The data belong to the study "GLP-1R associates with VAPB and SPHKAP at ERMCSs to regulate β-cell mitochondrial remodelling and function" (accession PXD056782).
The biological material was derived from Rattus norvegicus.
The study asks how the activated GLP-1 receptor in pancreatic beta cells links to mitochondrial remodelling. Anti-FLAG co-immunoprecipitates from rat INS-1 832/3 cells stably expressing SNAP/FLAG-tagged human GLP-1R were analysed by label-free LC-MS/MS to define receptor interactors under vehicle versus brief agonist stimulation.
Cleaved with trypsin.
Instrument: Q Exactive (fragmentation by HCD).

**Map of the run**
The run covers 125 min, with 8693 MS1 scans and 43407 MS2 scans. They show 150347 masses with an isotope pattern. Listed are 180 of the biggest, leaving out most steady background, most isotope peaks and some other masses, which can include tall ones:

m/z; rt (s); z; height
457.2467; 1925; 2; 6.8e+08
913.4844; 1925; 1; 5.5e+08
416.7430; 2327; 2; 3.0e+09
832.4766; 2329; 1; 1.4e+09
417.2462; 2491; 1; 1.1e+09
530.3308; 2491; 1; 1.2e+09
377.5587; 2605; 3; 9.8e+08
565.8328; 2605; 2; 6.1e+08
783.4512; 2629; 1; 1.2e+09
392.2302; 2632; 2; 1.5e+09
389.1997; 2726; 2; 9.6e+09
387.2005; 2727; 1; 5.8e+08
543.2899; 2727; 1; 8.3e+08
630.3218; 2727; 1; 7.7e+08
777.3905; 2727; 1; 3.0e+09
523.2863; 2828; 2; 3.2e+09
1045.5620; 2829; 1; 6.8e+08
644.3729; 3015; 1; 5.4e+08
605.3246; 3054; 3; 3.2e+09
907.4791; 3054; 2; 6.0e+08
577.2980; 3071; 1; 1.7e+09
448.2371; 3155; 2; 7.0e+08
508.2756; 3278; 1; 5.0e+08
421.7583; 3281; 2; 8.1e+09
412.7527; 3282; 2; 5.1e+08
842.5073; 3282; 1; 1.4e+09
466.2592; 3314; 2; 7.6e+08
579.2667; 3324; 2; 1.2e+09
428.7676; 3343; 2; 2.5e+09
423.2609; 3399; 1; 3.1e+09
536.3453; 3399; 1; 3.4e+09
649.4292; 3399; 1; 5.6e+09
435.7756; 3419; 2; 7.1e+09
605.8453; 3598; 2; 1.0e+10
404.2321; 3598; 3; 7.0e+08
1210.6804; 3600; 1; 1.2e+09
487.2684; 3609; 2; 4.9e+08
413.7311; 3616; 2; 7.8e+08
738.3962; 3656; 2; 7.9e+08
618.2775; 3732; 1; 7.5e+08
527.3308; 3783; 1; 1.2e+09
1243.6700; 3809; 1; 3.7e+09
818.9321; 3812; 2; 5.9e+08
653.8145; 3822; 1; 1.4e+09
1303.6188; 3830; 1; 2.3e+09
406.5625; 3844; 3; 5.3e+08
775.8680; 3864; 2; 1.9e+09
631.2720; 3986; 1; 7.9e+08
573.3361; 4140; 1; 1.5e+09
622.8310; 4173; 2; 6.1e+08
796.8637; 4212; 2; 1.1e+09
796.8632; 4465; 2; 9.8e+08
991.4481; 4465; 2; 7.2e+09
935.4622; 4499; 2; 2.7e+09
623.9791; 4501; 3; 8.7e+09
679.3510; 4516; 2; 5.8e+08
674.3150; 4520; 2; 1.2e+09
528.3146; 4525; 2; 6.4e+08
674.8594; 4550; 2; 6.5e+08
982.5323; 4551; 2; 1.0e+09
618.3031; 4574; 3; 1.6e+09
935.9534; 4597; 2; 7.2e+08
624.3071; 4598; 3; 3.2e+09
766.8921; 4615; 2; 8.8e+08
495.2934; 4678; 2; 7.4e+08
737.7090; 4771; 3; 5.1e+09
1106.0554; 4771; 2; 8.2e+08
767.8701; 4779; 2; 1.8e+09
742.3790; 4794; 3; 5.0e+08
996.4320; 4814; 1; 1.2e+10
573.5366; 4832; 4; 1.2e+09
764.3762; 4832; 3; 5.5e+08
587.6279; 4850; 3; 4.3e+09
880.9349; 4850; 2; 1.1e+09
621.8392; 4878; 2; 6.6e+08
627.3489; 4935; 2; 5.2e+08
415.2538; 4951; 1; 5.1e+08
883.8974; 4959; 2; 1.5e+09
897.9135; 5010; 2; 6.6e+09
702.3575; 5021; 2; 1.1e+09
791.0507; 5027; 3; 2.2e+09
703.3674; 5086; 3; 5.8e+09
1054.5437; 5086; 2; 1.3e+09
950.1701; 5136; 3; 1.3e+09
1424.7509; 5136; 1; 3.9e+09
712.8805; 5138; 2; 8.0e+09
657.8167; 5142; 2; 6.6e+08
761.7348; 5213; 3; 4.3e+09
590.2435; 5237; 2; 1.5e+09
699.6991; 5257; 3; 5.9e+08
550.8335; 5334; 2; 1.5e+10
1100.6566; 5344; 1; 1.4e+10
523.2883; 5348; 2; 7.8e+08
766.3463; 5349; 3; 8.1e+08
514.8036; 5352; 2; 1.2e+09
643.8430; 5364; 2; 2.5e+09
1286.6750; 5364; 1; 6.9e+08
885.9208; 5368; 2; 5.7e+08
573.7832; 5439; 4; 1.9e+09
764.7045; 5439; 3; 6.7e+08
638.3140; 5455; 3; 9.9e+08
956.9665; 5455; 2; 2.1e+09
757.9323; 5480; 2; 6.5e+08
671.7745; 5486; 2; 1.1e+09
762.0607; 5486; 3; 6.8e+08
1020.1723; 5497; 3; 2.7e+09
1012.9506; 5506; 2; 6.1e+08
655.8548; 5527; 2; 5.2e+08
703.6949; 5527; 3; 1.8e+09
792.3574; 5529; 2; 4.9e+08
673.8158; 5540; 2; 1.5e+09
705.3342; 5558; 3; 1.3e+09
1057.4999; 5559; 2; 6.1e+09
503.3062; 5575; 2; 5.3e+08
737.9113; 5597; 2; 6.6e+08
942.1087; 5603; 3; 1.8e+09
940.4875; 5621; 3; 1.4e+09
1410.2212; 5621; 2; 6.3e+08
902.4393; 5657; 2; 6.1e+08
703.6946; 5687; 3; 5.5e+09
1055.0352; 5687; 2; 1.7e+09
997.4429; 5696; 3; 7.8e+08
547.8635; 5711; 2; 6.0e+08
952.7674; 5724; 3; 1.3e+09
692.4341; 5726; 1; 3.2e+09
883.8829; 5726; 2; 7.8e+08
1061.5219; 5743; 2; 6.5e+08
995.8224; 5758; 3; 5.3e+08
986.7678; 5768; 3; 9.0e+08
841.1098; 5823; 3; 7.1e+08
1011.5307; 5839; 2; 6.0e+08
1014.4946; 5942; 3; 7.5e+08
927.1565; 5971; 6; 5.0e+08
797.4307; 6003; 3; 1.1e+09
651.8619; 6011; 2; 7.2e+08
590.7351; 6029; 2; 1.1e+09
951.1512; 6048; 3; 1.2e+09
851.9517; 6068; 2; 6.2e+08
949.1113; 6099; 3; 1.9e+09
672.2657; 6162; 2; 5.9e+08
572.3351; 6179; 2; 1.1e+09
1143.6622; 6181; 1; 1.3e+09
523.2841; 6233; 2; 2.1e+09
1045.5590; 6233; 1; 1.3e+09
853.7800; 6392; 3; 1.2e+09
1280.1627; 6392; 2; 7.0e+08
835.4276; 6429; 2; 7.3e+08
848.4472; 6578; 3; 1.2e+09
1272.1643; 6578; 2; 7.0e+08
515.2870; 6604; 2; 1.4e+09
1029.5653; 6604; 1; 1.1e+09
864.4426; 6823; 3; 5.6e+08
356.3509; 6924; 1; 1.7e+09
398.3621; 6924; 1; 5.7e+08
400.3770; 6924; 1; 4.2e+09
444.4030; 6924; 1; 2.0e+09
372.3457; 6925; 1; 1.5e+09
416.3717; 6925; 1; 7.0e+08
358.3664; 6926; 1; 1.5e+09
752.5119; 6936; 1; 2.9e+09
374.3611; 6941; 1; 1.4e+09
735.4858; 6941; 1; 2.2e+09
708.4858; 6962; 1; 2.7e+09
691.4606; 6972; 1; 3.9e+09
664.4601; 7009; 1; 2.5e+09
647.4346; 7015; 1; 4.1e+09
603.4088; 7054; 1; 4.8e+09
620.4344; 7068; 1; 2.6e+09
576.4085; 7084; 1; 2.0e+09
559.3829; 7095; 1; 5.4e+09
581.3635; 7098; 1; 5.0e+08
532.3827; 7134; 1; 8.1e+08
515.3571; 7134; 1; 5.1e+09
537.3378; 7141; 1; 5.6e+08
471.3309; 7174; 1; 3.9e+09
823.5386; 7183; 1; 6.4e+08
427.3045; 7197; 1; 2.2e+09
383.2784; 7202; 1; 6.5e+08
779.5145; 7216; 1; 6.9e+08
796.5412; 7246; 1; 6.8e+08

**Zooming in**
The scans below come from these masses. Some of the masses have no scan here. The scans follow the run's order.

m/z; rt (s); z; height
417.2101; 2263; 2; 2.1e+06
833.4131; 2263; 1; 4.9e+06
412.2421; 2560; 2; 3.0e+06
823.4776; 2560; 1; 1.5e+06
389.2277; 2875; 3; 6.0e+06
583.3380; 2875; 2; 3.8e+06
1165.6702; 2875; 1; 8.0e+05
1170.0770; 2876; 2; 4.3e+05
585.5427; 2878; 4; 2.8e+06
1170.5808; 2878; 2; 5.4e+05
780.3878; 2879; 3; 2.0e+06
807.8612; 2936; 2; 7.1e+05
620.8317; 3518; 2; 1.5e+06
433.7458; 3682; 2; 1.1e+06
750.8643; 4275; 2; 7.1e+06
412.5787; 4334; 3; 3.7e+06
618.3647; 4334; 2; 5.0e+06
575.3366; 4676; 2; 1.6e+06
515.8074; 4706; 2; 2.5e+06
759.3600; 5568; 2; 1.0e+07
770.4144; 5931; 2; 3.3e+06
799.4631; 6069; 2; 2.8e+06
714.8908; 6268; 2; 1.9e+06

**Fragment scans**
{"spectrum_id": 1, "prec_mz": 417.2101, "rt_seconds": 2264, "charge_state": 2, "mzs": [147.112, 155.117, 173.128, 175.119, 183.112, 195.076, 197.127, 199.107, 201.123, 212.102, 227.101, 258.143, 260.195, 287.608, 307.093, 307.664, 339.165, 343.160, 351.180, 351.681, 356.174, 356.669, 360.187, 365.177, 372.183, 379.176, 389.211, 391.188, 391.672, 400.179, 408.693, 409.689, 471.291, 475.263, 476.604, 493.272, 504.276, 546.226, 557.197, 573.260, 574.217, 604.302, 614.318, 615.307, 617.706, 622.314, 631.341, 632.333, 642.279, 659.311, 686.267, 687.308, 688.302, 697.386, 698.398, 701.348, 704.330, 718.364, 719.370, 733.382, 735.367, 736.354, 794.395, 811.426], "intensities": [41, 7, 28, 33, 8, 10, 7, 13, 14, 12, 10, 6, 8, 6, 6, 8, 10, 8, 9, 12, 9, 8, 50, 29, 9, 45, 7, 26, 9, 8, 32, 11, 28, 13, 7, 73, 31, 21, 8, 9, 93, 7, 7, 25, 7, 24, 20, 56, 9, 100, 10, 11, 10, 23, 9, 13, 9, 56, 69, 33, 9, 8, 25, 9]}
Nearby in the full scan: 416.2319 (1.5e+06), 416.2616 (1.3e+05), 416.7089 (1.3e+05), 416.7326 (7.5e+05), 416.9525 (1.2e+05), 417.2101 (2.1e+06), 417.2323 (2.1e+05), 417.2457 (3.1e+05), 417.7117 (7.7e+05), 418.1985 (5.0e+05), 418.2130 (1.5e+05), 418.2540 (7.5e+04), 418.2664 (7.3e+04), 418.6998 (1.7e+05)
Likeliest peptide: NPEPNIK, carrying a sodium ion in place of a proton (+21.982 Da) at an undetermined site (probable)
Fragment matches: y1 +K (147.112) | y2 +I (260.195) | y4 +PN (471.291) | y5 +E[Cation:Na] (622.314) | y6 +P (719.370) | y6++ (360.187) | b2 +NP (212.102) | b5 +E[Cation:Na]PN (574.217) | b6 +I (687.308) | y5-H2O (604.302) | y6-H2O (701.348) | y6-H2O++ (351.180) | y6-NH3++ (351.681) | b2-NH3 (195.076) | b5-NH3 (557.197) | a5 (546.226) | a6 (659.311) | precursor-NH3++ (408.693) | internal-PE[Cation:Na]PNI (573.260)

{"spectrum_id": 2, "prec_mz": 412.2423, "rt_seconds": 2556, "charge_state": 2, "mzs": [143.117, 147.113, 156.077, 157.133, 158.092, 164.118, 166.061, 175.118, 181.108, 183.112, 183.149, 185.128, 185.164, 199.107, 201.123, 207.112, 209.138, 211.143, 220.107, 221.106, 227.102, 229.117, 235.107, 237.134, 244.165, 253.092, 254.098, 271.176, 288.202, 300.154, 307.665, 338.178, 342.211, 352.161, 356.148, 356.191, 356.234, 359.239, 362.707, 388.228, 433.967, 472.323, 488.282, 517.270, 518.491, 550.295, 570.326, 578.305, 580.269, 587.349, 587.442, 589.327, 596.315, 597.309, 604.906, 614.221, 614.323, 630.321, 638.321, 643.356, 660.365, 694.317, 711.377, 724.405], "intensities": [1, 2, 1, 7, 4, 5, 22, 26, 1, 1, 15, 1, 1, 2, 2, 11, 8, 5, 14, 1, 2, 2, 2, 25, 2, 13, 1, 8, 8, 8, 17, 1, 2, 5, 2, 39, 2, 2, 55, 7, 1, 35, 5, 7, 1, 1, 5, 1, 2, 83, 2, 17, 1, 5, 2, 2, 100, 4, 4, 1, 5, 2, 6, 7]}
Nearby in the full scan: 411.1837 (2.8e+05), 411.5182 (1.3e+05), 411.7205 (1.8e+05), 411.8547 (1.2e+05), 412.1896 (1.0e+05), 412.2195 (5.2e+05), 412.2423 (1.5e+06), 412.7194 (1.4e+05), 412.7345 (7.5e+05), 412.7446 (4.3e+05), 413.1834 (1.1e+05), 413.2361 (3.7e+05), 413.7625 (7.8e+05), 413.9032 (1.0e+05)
Likeliest peptide: VHDLALR (secure)
Fragment matches: y1 +R (175.118) | y2 +L (288.202) | y3 +A (359.239) | y4 +L (472.323) | y5 +D (587.349) | y6 +H (724.405) | y6++ (362.707) | b2 +VH (237.134) | b3 +D (352.161) | y1-NH3 (158.092) | y2-NH3 (271.176) | y3-NH3 (342.211) | y5-NH3 (570.326) | a2 (209.138) | internal-LA-CO (157.133) | internal-LA (185.128) | internal-DL-CO (201.123) | internal-DL (229.117) | internal-HD (253.092) | internal-DLA (300.154)

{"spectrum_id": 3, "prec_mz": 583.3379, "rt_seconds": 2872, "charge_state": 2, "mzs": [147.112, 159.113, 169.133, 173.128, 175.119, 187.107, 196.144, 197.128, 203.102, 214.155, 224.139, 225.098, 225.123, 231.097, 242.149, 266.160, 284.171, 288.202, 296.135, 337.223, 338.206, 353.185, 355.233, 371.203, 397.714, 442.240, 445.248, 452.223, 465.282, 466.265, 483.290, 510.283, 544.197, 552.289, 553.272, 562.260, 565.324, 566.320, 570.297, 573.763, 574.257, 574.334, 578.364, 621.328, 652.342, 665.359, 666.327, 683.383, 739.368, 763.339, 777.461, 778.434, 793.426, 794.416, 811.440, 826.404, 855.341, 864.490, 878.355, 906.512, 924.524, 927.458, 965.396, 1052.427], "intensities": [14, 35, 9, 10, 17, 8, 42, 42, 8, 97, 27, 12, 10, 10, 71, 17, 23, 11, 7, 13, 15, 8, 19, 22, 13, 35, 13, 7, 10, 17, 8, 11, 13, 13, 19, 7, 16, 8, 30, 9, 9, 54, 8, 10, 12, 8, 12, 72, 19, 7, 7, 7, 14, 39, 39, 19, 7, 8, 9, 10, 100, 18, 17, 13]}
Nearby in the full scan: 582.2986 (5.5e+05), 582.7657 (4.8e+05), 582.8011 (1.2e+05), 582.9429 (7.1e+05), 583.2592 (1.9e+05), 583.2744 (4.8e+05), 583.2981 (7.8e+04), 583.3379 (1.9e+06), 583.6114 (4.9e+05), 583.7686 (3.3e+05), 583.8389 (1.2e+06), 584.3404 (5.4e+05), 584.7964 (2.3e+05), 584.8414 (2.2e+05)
Likeliest peptide: QILQLQASHK (secure)
Fragment matches: y1 +K (147.112) | y2 +H (284.171) | y3 +S (371.203) | y4 +A (442.240) | y5 +Q (570.297) | y6 +L (683.383) | y7 +Q (811.440) | y8 +L (924.524) | b2 +QI (242.149) | b3 +L (355.233) | b4 +Q (483.290) | b9++ (510.283) | y2-H2O (266.160) | y5-H2O (552.289) | y5-NH3 (553.272) | y7-H2O (793.426) | y7-NH3 (794.416) | y7-NH3++ (397.714) | y8-H2O (906.512) | b2-H2O (224.139) | b2-NH3 (225.123) | b3-H2O (337.223) | b3-NH3 (338.206) | b4-H2O (465.282) | b4-NH3 (466.265) | b5-H2O (578.364) | b7-H2O (777.461) | b8-H2O (864.490) | a2 (214.155) | precursor-H2O++ (574.334) | internal-SH (225.098) | internal-ASH (296.135)
Probably co-isolated: SVTESSTQTSSSINYR, 3+, precursor 582.94. Ions: y1 (175.119) | b2 (187.107) | y3 (452.223) | y5 (652.342) | y6 (739.368) | y7 (826.404)

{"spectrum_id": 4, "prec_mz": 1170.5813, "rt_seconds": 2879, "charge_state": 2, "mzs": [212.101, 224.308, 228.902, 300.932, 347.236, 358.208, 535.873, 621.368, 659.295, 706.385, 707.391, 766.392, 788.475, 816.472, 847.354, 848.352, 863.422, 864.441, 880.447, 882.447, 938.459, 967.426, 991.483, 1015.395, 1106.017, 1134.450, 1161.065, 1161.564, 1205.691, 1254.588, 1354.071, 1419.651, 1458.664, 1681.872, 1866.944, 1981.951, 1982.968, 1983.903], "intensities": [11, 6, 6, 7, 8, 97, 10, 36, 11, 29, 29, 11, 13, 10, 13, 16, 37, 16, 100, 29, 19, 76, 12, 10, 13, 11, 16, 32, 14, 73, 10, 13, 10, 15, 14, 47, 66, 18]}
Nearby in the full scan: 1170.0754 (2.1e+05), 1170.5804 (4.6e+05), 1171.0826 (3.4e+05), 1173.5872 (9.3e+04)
Likeliest peptide: KPARPNSEVLLSGSEDADDPNK via the M+1 peak (favoured)
Fragment matches: y3 +PNK (358.208) | y6 +ADD (659.295) | y11 (1134.450) | y21++ (1106.017) | b8 (880.447) | b11 +VLL (1205.691) | b18 (1866.944) | b19 +D (1981.951) | b19++ (991.483) | b8-NH3 (863.422) | precursor-H2O++ (1161.065) | precursor-NH3++ (1161.564) | internal-PN (212.101) | b19 isotope (1982.968)

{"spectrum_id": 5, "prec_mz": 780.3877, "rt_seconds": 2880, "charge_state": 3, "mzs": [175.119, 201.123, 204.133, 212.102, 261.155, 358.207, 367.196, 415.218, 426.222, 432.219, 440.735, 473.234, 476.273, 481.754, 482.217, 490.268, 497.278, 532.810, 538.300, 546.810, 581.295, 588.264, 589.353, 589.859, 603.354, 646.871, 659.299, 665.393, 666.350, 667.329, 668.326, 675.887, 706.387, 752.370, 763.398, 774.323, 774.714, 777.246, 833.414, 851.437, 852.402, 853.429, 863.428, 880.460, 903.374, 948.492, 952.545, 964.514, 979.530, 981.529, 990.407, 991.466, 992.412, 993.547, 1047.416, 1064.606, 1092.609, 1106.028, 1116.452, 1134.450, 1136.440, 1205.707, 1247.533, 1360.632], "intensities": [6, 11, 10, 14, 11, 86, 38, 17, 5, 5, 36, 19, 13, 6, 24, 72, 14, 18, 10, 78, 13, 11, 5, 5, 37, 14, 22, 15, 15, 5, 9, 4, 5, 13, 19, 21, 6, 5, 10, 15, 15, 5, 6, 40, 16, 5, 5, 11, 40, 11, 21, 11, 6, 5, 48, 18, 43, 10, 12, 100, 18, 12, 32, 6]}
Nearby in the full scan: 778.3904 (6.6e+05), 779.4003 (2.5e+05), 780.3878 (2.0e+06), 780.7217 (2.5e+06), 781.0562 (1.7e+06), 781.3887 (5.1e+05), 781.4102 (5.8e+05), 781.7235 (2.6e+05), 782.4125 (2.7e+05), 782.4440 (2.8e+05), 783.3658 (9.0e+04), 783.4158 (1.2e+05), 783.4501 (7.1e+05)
Likeliest peptide: KPARPNSEVLLSGSEDADDPNK (secure)
Fragment matches: y2 +NK (261.155) | y3 +P (358.207) | y4 +D (473.234) | y5 +D (588.264) | y6 +A (659.299) | y7 +D (774.323) | y8 +E (903.374) | y9 +S (990.407) | y10 +G (1047.416) | y11 +S (1134.450) | y12 +L (1247.533) | y13 +L (1360.632) | y21++ (1106.028) | b8 (880.460) | b8++ (440.735) | b9 +V (979.530) | b9++ (490.268) | b10 +L (1092.609) | b10++ (546.810) | b11 +L (1205.707) | b11++ (603.354) | b12++ +S (646.871) | b19++ (991.466) | y11-H2O (1116.452) | b8-NH3 (863.428) | b8-NH3++ (432.219) | b9-NH3++ (481.754) | b10-NH3++ (538.300) | precursor-NH3+++ (774.714) | internal-LS (201.123) | internal-PN (212.102)

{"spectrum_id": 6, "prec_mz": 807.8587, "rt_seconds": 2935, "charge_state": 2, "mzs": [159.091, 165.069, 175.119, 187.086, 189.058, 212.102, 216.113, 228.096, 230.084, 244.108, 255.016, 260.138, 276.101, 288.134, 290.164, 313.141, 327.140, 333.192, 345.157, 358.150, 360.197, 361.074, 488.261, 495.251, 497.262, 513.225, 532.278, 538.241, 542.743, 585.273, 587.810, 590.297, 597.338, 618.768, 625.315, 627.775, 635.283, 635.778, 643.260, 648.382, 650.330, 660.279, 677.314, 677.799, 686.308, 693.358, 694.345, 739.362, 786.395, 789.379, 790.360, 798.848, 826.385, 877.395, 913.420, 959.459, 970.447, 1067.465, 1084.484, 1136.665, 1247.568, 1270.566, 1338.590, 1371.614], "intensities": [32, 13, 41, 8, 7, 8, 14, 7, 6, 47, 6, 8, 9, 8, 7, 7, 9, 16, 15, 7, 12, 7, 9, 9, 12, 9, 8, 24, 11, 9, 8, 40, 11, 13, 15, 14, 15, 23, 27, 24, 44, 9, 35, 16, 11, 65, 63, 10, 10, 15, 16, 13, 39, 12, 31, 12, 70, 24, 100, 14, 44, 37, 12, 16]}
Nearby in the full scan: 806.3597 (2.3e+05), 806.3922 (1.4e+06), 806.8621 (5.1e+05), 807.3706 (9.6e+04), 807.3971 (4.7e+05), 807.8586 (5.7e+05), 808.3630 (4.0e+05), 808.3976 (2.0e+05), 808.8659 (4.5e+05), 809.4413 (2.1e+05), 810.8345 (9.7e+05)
Likeliest peptide: GWTWNGSSNHQANR (secure)
Fragment matches: y1 +R (175.119) | y3 +AN (360.197) | y4 +Q (488.261) | y5 +H (625.315) | y6 +N (739.362) | y7 +S (826.385) | y8 +S (913.420) | y9 +G (970.447) | y10 +N (1084.484) | y10++ (542.743) | y11 +W (1270.566) | y11++ (635.778) | y12 +T (1371.614) | y12++ (686.308) | b2 +GW (244.108) | b3 +T (345.157) | y10-NH3 (1067.465) | y12-H2O++ (677.314) | y12-NH3++ (677.799) | b3-H2O (327.140) | b4-H2O (513.225) | a2 (216.113) | precursor-H2O++ (798.848) | internal-WT-CO (260.138) | internal-WT (288.134) | internal-WNG (358.150) | immonium W (159.091)

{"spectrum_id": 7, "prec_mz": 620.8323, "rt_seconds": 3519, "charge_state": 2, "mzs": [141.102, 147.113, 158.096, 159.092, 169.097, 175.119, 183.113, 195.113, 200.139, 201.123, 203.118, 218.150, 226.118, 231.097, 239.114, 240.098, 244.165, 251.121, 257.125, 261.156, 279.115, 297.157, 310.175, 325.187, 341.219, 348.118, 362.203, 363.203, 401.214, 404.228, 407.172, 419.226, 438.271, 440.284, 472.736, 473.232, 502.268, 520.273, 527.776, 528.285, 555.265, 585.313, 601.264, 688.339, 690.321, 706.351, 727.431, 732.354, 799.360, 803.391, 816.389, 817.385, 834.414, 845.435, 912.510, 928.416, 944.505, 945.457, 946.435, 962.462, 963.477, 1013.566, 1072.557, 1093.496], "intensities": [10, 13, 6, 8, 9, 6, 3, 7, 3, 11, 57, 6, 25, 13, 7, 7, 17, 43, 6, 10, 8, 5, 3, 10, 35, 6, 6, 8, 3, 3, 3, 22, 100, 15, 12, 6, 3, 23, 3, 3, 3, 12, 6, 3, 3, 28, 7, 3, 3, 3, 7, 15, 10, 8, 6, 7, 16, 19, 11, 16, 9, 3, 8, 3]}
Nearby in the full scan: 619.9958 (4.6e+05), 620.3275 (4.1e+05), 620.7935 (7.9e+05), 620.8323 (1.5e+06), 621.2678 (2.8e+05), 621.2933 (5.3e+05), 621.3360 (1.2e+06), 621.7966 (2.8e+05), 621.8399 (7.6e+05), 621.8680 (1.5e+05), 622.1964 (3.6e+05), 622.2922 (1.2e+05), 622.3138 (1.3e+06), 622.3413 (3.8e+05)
Likeliest peptide: APQEYTIPPPK (favoured)
Fragment matches: y1 +K (147.113) | y2 +P (244.165) | y3 +P (341.219) | y4 +P (438.271) | y8 (944.505) | y9 +Q (1072.557) | y10++ +P (585.313) | b2 +AP (169.097) | b3 +Q (297.157) | b7 (803.391) | y9-H2O++ (527.776) | a2 (141.102) | internal-PQEYTI (732.354)

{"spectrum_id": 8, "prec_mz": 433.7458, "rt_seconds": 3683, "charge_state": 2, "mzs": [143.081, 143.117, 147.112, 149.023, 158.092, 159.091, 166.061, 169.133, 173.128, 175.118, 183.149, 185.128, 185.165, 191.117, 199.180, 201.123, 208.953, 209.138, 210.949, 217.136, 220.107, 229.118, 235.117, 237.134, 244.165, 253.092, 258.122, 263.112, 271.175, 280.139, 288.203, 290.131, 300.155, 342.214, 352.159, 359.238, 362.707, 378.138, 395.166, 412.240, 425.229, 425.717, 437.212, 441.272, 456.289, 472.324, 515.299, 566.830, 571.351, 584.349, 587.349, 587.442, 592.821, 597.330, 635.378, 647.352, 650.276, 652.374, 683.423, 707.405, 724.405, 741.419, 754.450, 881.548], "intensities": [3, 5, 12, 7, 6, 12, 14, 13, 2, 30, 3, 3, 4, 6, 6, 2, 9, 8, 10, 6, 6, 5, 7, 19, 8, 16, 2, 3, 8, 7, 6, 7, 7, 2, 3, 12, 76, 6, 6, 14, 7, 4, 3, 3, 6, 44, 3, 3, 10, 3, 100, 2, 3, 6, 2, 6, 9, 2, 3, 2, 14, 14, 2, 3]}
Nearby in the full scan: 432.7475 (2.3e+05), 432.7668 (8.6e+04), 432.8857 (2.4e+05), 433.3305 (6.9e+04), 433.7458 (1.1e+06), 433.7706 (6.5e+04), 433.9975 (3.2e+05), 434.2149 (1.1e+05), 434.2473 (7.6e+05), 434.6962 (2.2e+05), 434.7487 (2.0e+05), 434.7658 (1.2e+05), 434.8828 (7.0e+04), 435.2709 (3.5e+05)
Compared with scan 2, this peptide measures about 43.01 Da heavier. Shared peaks include that scan's y1, y2, y3, y4, y5, y6 and y6++. Moved by the same mass: that scan's b2 to 280.139, b3 to 395.166.
Likeliest peptide: [Carbamyl]-VHDLALR (probable)
Fragment matches: y1 +R (175.118) | y2 +L (288.203) | y3 +A (359.238) | y4 +L (472.324) | y5 +D (587.349) | y6 +H (724.405) | y6++ (362.707) | b1 +[Carbamyl]-V (143.081) | b2 +H (280.139) | b3 +D (395.166) | y1-NH3 (158.092) | y2-NH3 (271.175) | y3-NH3 (342.214) | precursor-NH3++ (425.229) | internal-LA (185.128) | internal-DL-CO (201.123) | internal-DL (229.118) | internal-HD (253.092) | internal-DLA (300.155) | internal-HDLA (437.212)

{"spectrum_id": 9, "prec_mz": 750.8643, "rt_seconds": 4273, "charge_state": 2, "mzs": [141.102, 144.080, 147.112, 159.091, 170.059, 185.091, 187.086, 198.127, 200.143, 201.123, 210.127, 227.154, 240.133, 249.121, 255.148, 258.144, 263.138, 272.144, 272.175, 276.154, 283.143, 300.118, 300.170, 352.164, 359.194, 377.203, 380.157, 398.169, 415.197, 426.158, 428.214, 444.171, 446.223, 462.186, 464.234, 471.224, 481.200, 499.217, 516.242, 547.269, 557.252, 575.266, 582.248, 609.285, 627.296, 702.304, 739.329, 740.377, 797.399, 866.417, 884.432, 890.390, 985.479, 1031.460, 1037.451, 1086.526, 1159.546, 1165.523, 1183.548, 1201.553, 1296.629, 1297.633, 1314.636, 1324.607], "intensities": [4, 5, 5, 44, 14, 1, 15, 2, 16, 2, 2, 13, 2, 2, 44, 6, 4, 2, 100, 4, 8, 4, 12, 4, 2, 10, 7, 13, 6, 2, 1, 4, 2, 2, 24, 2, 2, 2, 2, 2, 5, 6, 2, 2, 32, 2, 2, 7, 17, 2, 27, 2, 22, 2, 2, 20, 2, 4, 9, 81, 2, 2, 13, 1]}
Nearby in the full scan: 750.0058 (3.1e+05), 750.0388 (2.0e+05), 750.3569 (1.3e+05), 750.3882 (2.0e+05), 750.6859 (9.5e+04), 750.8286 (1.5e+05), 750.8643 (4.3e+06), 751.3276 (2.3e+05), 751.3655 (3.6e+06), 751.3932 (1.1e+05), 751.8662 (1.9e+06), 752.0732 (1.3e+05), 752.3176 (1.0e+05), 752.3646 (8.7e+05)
Likeliest peptide: WIDTTSGIYSTEK (secure)
Fragment matches: y1 +K (147.112) | y2 +E (276.154) | y3 +T (377.203) | y4 +S (464.234) | y5 +Y (627.296) | y6 +I (740.377) | y7 +G (797.399) | y8 +S (884.432) | y9 +T (985.479) | y10 +T (1086.526) | y11 +D (1201.553) | y12 +I (1314.636) | b2 +WI (300.170) | b3 +D (415.197) | b4 +T (516.242) | y2-H2O (258.144) | y3-H2O (359.194) | y4-H2O (446.223) | y5-H2O (609.285) | y8-H2O (866.417) | y11-H2O (1183.548) | y12-H2O (1296.629) | a2 (272.175) | immonium W (159.091) | y12-H2O isotope (1297.633)

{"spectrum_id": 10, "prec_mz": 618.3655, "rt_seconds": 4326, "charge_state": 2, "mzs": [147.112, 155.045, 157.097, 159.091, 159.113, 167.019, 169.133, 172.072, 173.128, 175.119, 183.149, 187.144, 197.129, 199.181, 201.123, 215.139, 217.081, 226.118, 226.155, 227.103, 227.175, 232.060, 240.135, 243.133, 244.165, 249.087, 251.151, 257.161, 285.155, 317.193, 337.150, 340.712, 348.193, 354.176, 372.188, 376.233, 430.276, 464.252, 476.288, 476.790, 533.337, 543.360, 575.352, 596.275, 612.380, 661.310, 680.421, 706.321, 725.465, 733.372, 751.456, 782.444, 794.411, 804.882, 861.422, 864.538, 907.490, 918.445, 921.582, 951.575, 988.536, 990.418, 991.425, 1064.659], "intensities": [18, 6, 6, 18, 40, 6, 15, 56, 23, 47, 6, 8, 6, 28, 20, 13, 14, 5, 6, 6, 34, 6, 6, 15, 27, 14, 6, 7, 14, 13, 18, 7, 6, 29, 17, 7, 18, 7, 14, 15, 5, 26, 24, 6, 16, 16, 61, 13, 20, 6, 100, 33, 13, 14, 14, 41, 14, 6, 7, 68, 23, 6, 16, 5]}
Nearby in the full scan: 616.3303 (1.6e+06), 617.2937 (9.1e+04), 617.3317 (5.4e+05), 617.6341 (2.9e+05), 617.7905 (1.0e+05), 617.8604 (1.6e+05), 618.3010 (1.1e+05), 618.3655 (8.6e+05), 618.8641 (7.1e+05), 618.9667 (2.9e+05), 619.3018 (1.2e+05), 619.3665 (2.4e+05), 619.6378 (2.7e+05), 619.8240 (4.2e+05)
Likeliest peptide: GNISIAHLLAAR (secure)
Fragment matches: y1 +R (175.119) | y3 +AA (317.193) | y4 +L (430.276) | y5 +L (543.360) | y6 +H (680.421) | y6++ (340.712) | y7 +A (751.456) | y7++ (376.233) | y8 +I (864.538) | y9 +S (951.575) | y9++ (476.288) | y10 +I (1064.659) | b2 +GN (172.072) | b3 +I (285.155) | b4 +S (372.188) | b2-NH3 (155.045) | b4-H2O (354.176) | a3 (257.161) | internal-IS-CO (173.128) | internal-LL-CO (199.181) | internal-IS (201.123) | internal-LL (227.175) | internal-HL (251.151) | y9++ isotope (476.790)

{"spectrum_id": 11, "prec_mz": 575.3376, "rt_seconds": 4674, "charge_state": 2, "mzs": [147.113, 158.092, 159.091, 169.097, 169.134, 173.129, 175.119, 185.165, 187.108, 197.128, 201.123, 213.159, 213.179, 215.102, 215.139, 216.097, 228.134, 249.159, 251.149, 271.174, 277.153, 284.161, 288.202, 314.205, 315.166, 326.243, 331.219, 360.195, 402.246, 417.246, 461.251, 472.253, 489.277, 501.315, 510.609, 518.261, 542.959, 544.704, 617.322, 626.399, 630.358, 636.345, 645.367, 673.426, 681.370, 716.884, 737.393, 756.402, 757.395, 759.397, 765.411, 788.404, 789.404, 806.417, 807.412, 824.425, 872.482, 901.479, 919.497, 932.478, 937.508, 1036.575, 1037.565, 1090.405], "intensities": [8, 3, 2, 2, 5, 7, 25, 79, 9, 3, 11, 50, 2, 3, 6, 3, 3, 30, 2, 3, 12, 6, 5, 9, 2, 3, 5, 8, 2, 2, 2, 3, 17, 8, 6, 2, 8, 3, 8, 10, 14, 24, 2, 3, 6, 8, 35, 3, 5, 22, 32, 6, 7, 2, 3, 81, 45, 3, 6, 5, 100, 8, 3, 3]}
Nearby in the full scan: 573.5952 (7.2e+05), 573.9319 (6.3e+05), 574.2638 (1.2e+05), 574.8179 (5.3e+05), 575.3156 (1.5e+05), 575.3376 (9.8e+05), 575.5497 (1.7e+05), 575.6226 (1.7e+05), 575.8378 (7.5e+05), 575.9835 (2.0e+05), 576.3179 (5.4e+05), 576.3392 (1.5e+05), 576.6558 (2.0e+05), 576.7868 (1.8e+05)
Likeliest peptide: LVLSTFSNIR (secure)
Fragment matches: y1 +R (175.119) | y2 +I (288.202) | y3 +N (402.246) | y4 +S (489.277) | y5 +F (636.345) | y6 +T (737.393) | y7 +S (824.425) | y8 +L (937.508) | y9 +V (1036.575) | b2 +LV (213.159) | b3 +L (326.243) | y1-NH3 (158.092) | y2-NH3 (271.174) | y4-NH3 (472.253) | y6-H2O++ (360.195) | y7-H2O (806.417) | y8-H2O (919.497) | a2 (185.165) | internal-LS-CO (173.129) | internal-LS (201.123) | internal-NI (228.134) | internal-SNI (315.166)
Probably co-isolated: YIIEELNVR, 2+, precursor 574.82. Ions: b2 (277.153) | y4 (501.315) | y5 (630.358) | y6 (759.397) | y7 (872.482)

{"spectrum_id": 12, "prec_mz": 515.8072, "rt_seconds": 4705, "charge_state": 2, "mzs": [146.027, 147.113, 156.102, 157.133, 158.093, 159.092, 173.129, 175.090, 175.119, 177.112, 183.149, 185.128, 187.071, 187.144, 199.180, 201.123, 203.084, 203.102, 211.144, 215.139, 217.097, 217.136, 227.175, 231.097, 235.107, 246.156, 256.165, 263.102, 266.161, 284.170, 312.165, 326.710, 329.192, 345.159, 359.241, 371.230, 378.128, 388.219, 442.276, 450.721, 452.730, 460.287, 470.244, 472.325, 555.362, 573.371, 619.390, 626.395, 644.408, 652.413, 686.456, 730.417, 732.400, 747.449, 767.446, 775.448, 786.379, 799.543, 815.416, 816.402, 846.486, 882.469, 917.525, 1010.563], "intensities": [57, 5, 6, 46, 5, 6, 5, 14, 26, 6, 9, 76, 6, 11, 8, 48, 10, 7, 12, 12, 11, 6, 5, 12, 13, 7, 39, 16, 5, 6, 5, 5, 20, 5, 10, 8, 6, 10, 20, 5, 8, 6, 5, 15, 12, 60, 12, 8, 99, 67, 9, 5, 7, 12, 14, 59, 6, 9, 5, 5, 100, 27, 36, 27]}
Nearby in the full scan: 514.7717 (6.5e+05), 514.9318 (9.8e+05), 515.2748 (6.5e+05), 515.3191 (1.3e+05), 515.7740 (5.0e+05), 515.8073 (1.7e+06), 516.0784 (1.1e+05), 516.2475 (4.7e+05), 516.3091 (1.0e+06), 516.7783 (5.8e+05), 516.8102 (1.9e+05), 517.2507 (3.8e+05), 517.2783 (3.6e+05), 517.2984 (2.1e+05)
Likeliest peptide: LAAMATLLAR (secure)
Fragment matches: y1 +R (175.119) | y2 +A (246.156) | y3 +L (359.241) | y4 +L (472.325) | y5 +T (573.371) | y6 +A (644.408) | y7 +M (775.448) | y8 +A (846.486) | y9 +A (917.525) | b2 +LA (185.128) | b3 +A (256.165) | y1-NH3 (158.093) | y5-H2O (555.362) | y6-H2O (626.395) | b8-H2O (767.446) | a2 (157.133) | internal-AM-CO (175.090) | internal-TL-CO (187.144) | internal-LL-CO (199.180) | internal-AM (203.084) | internal-TL (215.139) | internal-LL (227.175) | internal-AAMA (345.159)

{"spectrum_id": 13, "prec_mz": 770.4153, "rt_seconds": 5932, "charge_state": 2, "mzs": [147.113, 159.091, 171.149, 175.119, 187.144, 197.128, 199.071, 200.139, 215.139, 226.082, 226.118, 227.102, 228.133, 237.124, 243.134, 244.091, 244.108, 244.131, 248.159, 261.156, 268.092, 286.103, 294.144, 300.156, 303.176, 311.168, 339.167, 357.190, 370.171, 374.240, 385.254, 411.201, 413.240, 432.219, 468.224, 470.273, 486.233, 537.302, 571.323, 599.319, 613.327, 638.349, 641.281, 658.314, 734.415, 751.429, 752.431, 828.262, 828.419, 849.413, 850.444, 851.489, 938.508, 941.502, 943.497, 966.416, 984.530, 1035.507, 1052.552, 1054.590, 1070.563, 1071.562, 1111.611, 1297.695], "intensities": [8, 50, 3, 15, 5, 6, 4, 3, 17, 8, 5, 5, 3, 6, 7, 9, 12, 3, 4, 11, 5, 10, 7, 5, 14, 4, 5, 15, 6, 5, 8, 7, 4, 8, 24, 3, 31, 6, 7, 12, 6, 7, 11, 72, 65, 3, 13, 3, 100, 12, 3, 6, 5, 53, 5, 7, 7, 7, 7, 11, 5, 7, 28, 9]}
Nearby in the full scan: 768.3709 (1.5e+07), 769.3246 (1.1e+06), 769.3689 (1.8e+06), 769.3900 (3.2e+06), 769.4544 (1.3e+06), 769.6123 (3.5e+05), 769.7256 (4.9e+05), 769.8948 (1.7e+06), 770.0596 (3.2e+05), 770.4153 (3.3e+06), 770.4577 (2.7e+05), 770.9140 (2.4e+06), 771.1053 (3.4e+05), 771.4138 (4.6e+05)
Likeliest peptide: EIWGLIGIPEEQR (secure)
Fragment matches: y1 +R (175.119) | y2 +Q (303.176) | y3 +E (432.219) | y5 +PE (658.314) | y7 +GI (828.419) | y8 +I (941.502) | y9 +L (1054.590) | y10 +G (1111.611) | y11 +W (1297.695) | b2 +EI (243.134) | b4 +WG (486.233) | b5 +L (599.319) | y5-NH3 (641.281) | b3-H2O (411.201) | b4-H2O (468.224) | a2 (215.139) | a5 (571.323) | internal-PE (227.102) | internal-WG (244.108) | internal-IWG (357.190) | internal-IWGL (470.273) | immonium W (159.091)

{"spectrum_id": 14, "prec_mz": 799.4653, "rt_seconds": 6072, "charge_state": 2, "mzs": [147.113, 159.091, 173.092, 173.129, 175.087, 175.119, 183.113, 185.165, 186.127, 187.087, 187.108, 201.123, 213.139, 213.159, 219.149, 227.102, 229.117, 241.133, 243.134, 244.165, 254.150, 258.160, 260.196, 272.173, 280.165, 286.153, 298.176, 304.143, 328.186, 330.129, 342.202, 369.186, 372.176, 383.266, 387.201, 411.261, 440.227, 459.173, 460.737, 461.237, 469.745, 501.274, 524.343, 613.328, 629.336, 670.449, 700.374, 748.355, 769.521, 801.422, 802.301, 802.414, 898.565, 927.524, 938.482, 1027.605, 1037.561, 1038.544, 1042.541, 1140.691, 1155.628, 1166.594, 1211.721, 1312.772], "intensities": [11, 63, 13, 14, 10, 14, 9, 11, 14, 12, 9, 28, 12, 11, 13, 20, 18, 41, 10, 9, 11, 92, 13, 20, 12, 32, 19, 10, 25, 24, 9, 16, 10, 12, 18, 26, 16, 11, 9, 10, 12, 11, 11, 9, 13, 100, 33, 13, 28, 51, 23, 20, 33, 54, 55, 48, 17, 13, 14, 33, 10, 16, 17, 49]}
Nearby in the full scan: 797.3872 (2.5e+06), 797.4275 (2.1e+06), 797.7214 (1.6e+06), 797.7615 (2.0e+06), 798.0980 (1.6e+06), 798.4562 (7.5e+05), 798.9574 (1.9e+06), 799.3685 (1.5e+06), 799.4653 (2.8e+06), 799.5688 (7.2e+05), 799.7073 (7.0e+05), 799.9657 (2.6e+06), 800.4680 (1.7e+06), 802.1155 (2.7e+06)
Likeliest peptide: WVTALEEVPSLIIK (secure)
Fragment matches: y1 +K (147.113) | y2 +I (260.196) | y6 (670.449) | y7 +V (769.521) | y8 +E (898.565) | y9 +E (1027.605) | y10 +L (1140.691) | y11 +A (1211.721) | y12 +T (1312.772) | b2 +WV (286.153) | b3 +T (387.201) | b6 +ALE (700.374) | b3-H2O (369.186) | b4-H2O (440.227) | a2 (258.160) | internal-TA (173.092) | internal-VT-CO (173.129) | internal-VT-H2O (183.113) | internal-VT (201.123) | internal-EV (229.117) | internal-LE (243.134) | internal-PSL-H2O (280.165) | internal-PSL (298.176) | internal-LEE (372.176) | internal-PSLI (411.261) | internal-PSLII (524.343) | immonium W (159.091)

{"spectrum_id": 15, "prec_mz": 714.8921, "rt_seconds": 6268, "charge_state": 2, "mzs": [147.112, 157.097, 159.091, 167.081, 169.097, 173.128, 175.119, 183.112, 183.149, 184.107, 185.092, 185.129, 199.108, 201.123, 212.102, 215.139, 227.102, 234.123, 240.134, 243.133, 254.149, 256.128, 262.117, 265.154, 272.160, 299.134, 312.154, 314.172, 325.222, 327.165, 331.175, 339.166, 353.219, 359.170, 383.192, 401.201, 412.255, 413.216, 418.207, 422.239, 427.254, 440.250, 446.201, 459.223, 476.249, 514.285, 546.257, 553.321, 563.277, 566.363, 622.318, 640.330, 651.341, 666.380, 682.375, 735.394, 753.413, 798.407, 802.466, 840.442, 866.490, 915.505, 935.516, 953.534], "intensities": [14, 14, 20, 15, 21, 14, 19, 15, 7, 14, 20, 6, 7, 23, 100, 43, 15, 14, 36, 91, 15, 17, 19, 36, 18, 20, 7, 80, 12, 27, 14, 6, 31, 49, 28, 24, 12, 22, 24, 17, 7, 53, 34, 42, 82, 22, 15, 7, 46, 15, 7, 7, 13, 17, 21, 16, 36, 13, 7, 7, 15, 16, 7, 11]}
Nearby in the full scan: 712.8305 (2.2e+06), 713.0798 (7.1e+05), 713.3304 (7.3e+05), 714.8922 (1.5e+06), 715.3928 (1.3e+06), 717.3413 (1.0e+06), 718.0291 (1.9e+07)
Likeliest peptide: LEALSPAALSPNFV (secure)
Fragment matches: y2 +FV (265.154) | y4 +PN (476.249) | y5 +S (563.277) | b2 +LE (243.133) | b3 +A (314.172) | b4 +L (427.254) | b5 +S (514.285) | b7 +PA (682.375) | b8 +A (753.413) | b9 +L (866.490) | b10 +S (953.534) | y4-NH3 (459.223) | y5-NH3 (546.257) | b8-H2O (735.394) | b10-H2O (935.516) | a2 (215.139) | internal-PAA (240.134) | internal-ALS-H2O (254.149) | internal-SPA (256.128) | internal-ALS (272.160) | internal-SPN (299.134) | internal-SPAA (327.165) | internal-PAAL (353.219) | internal-PNF (359.170) | internal-EALS (401.201) | internal-PAALS (440.250) | internal-SPNF (446.201)

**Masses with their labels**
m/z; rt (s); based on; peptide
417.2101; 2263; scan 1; NPEPNIK + a sodium ion in place of a proton (+21.982 Da) (site open)
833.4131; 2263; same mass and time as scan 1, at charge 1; NPEPNIK and a sodium ion in place of a proton (+21.982 Da), position not fixed by the fragments
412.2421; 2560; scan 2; VHDLALR
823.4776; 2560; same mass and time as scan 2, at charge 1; VHDLALR
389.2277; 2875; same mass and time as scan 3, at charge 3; QILQLQASHK
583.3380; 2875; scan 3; QILQLQASHK
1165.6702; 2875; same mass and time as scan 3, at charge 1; QILQLQASHK
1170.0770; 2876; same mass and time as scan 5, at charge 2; KPARPNSEVLLSGSEDADDPNK
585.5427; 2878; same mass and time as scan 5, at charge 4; KPARPNSEVLLSGSEDADDPNK
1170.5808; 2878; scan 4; KPARPNSEVLLSGSEDADDPNK via the M+1 peak (uncertain)
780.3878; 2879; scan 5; KPARPNSEVLLSGSEDADDPNK
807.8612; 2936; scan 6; GWTWNGSSNHQANR
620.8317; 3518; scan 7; APQEYTIPPPK (uncertain)
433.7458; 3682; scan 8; [Carbamyl]-VHDLALR
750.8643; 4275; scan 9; WIDTTSGIYSTEK
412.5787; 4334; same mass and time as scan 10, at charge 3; GNISIAHLLAAR
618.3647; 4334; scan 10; GNISIAHLLAAR
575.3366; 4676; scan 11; LVLSTFSNIR
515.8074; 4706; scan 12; LAAMATLLAR
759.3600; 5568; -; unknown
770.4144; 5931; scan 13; EIWGLIGIPEEQR
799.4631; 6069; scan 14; WVTALEEVPSLIIK
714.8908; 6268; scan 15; LEALSPAALSPNFV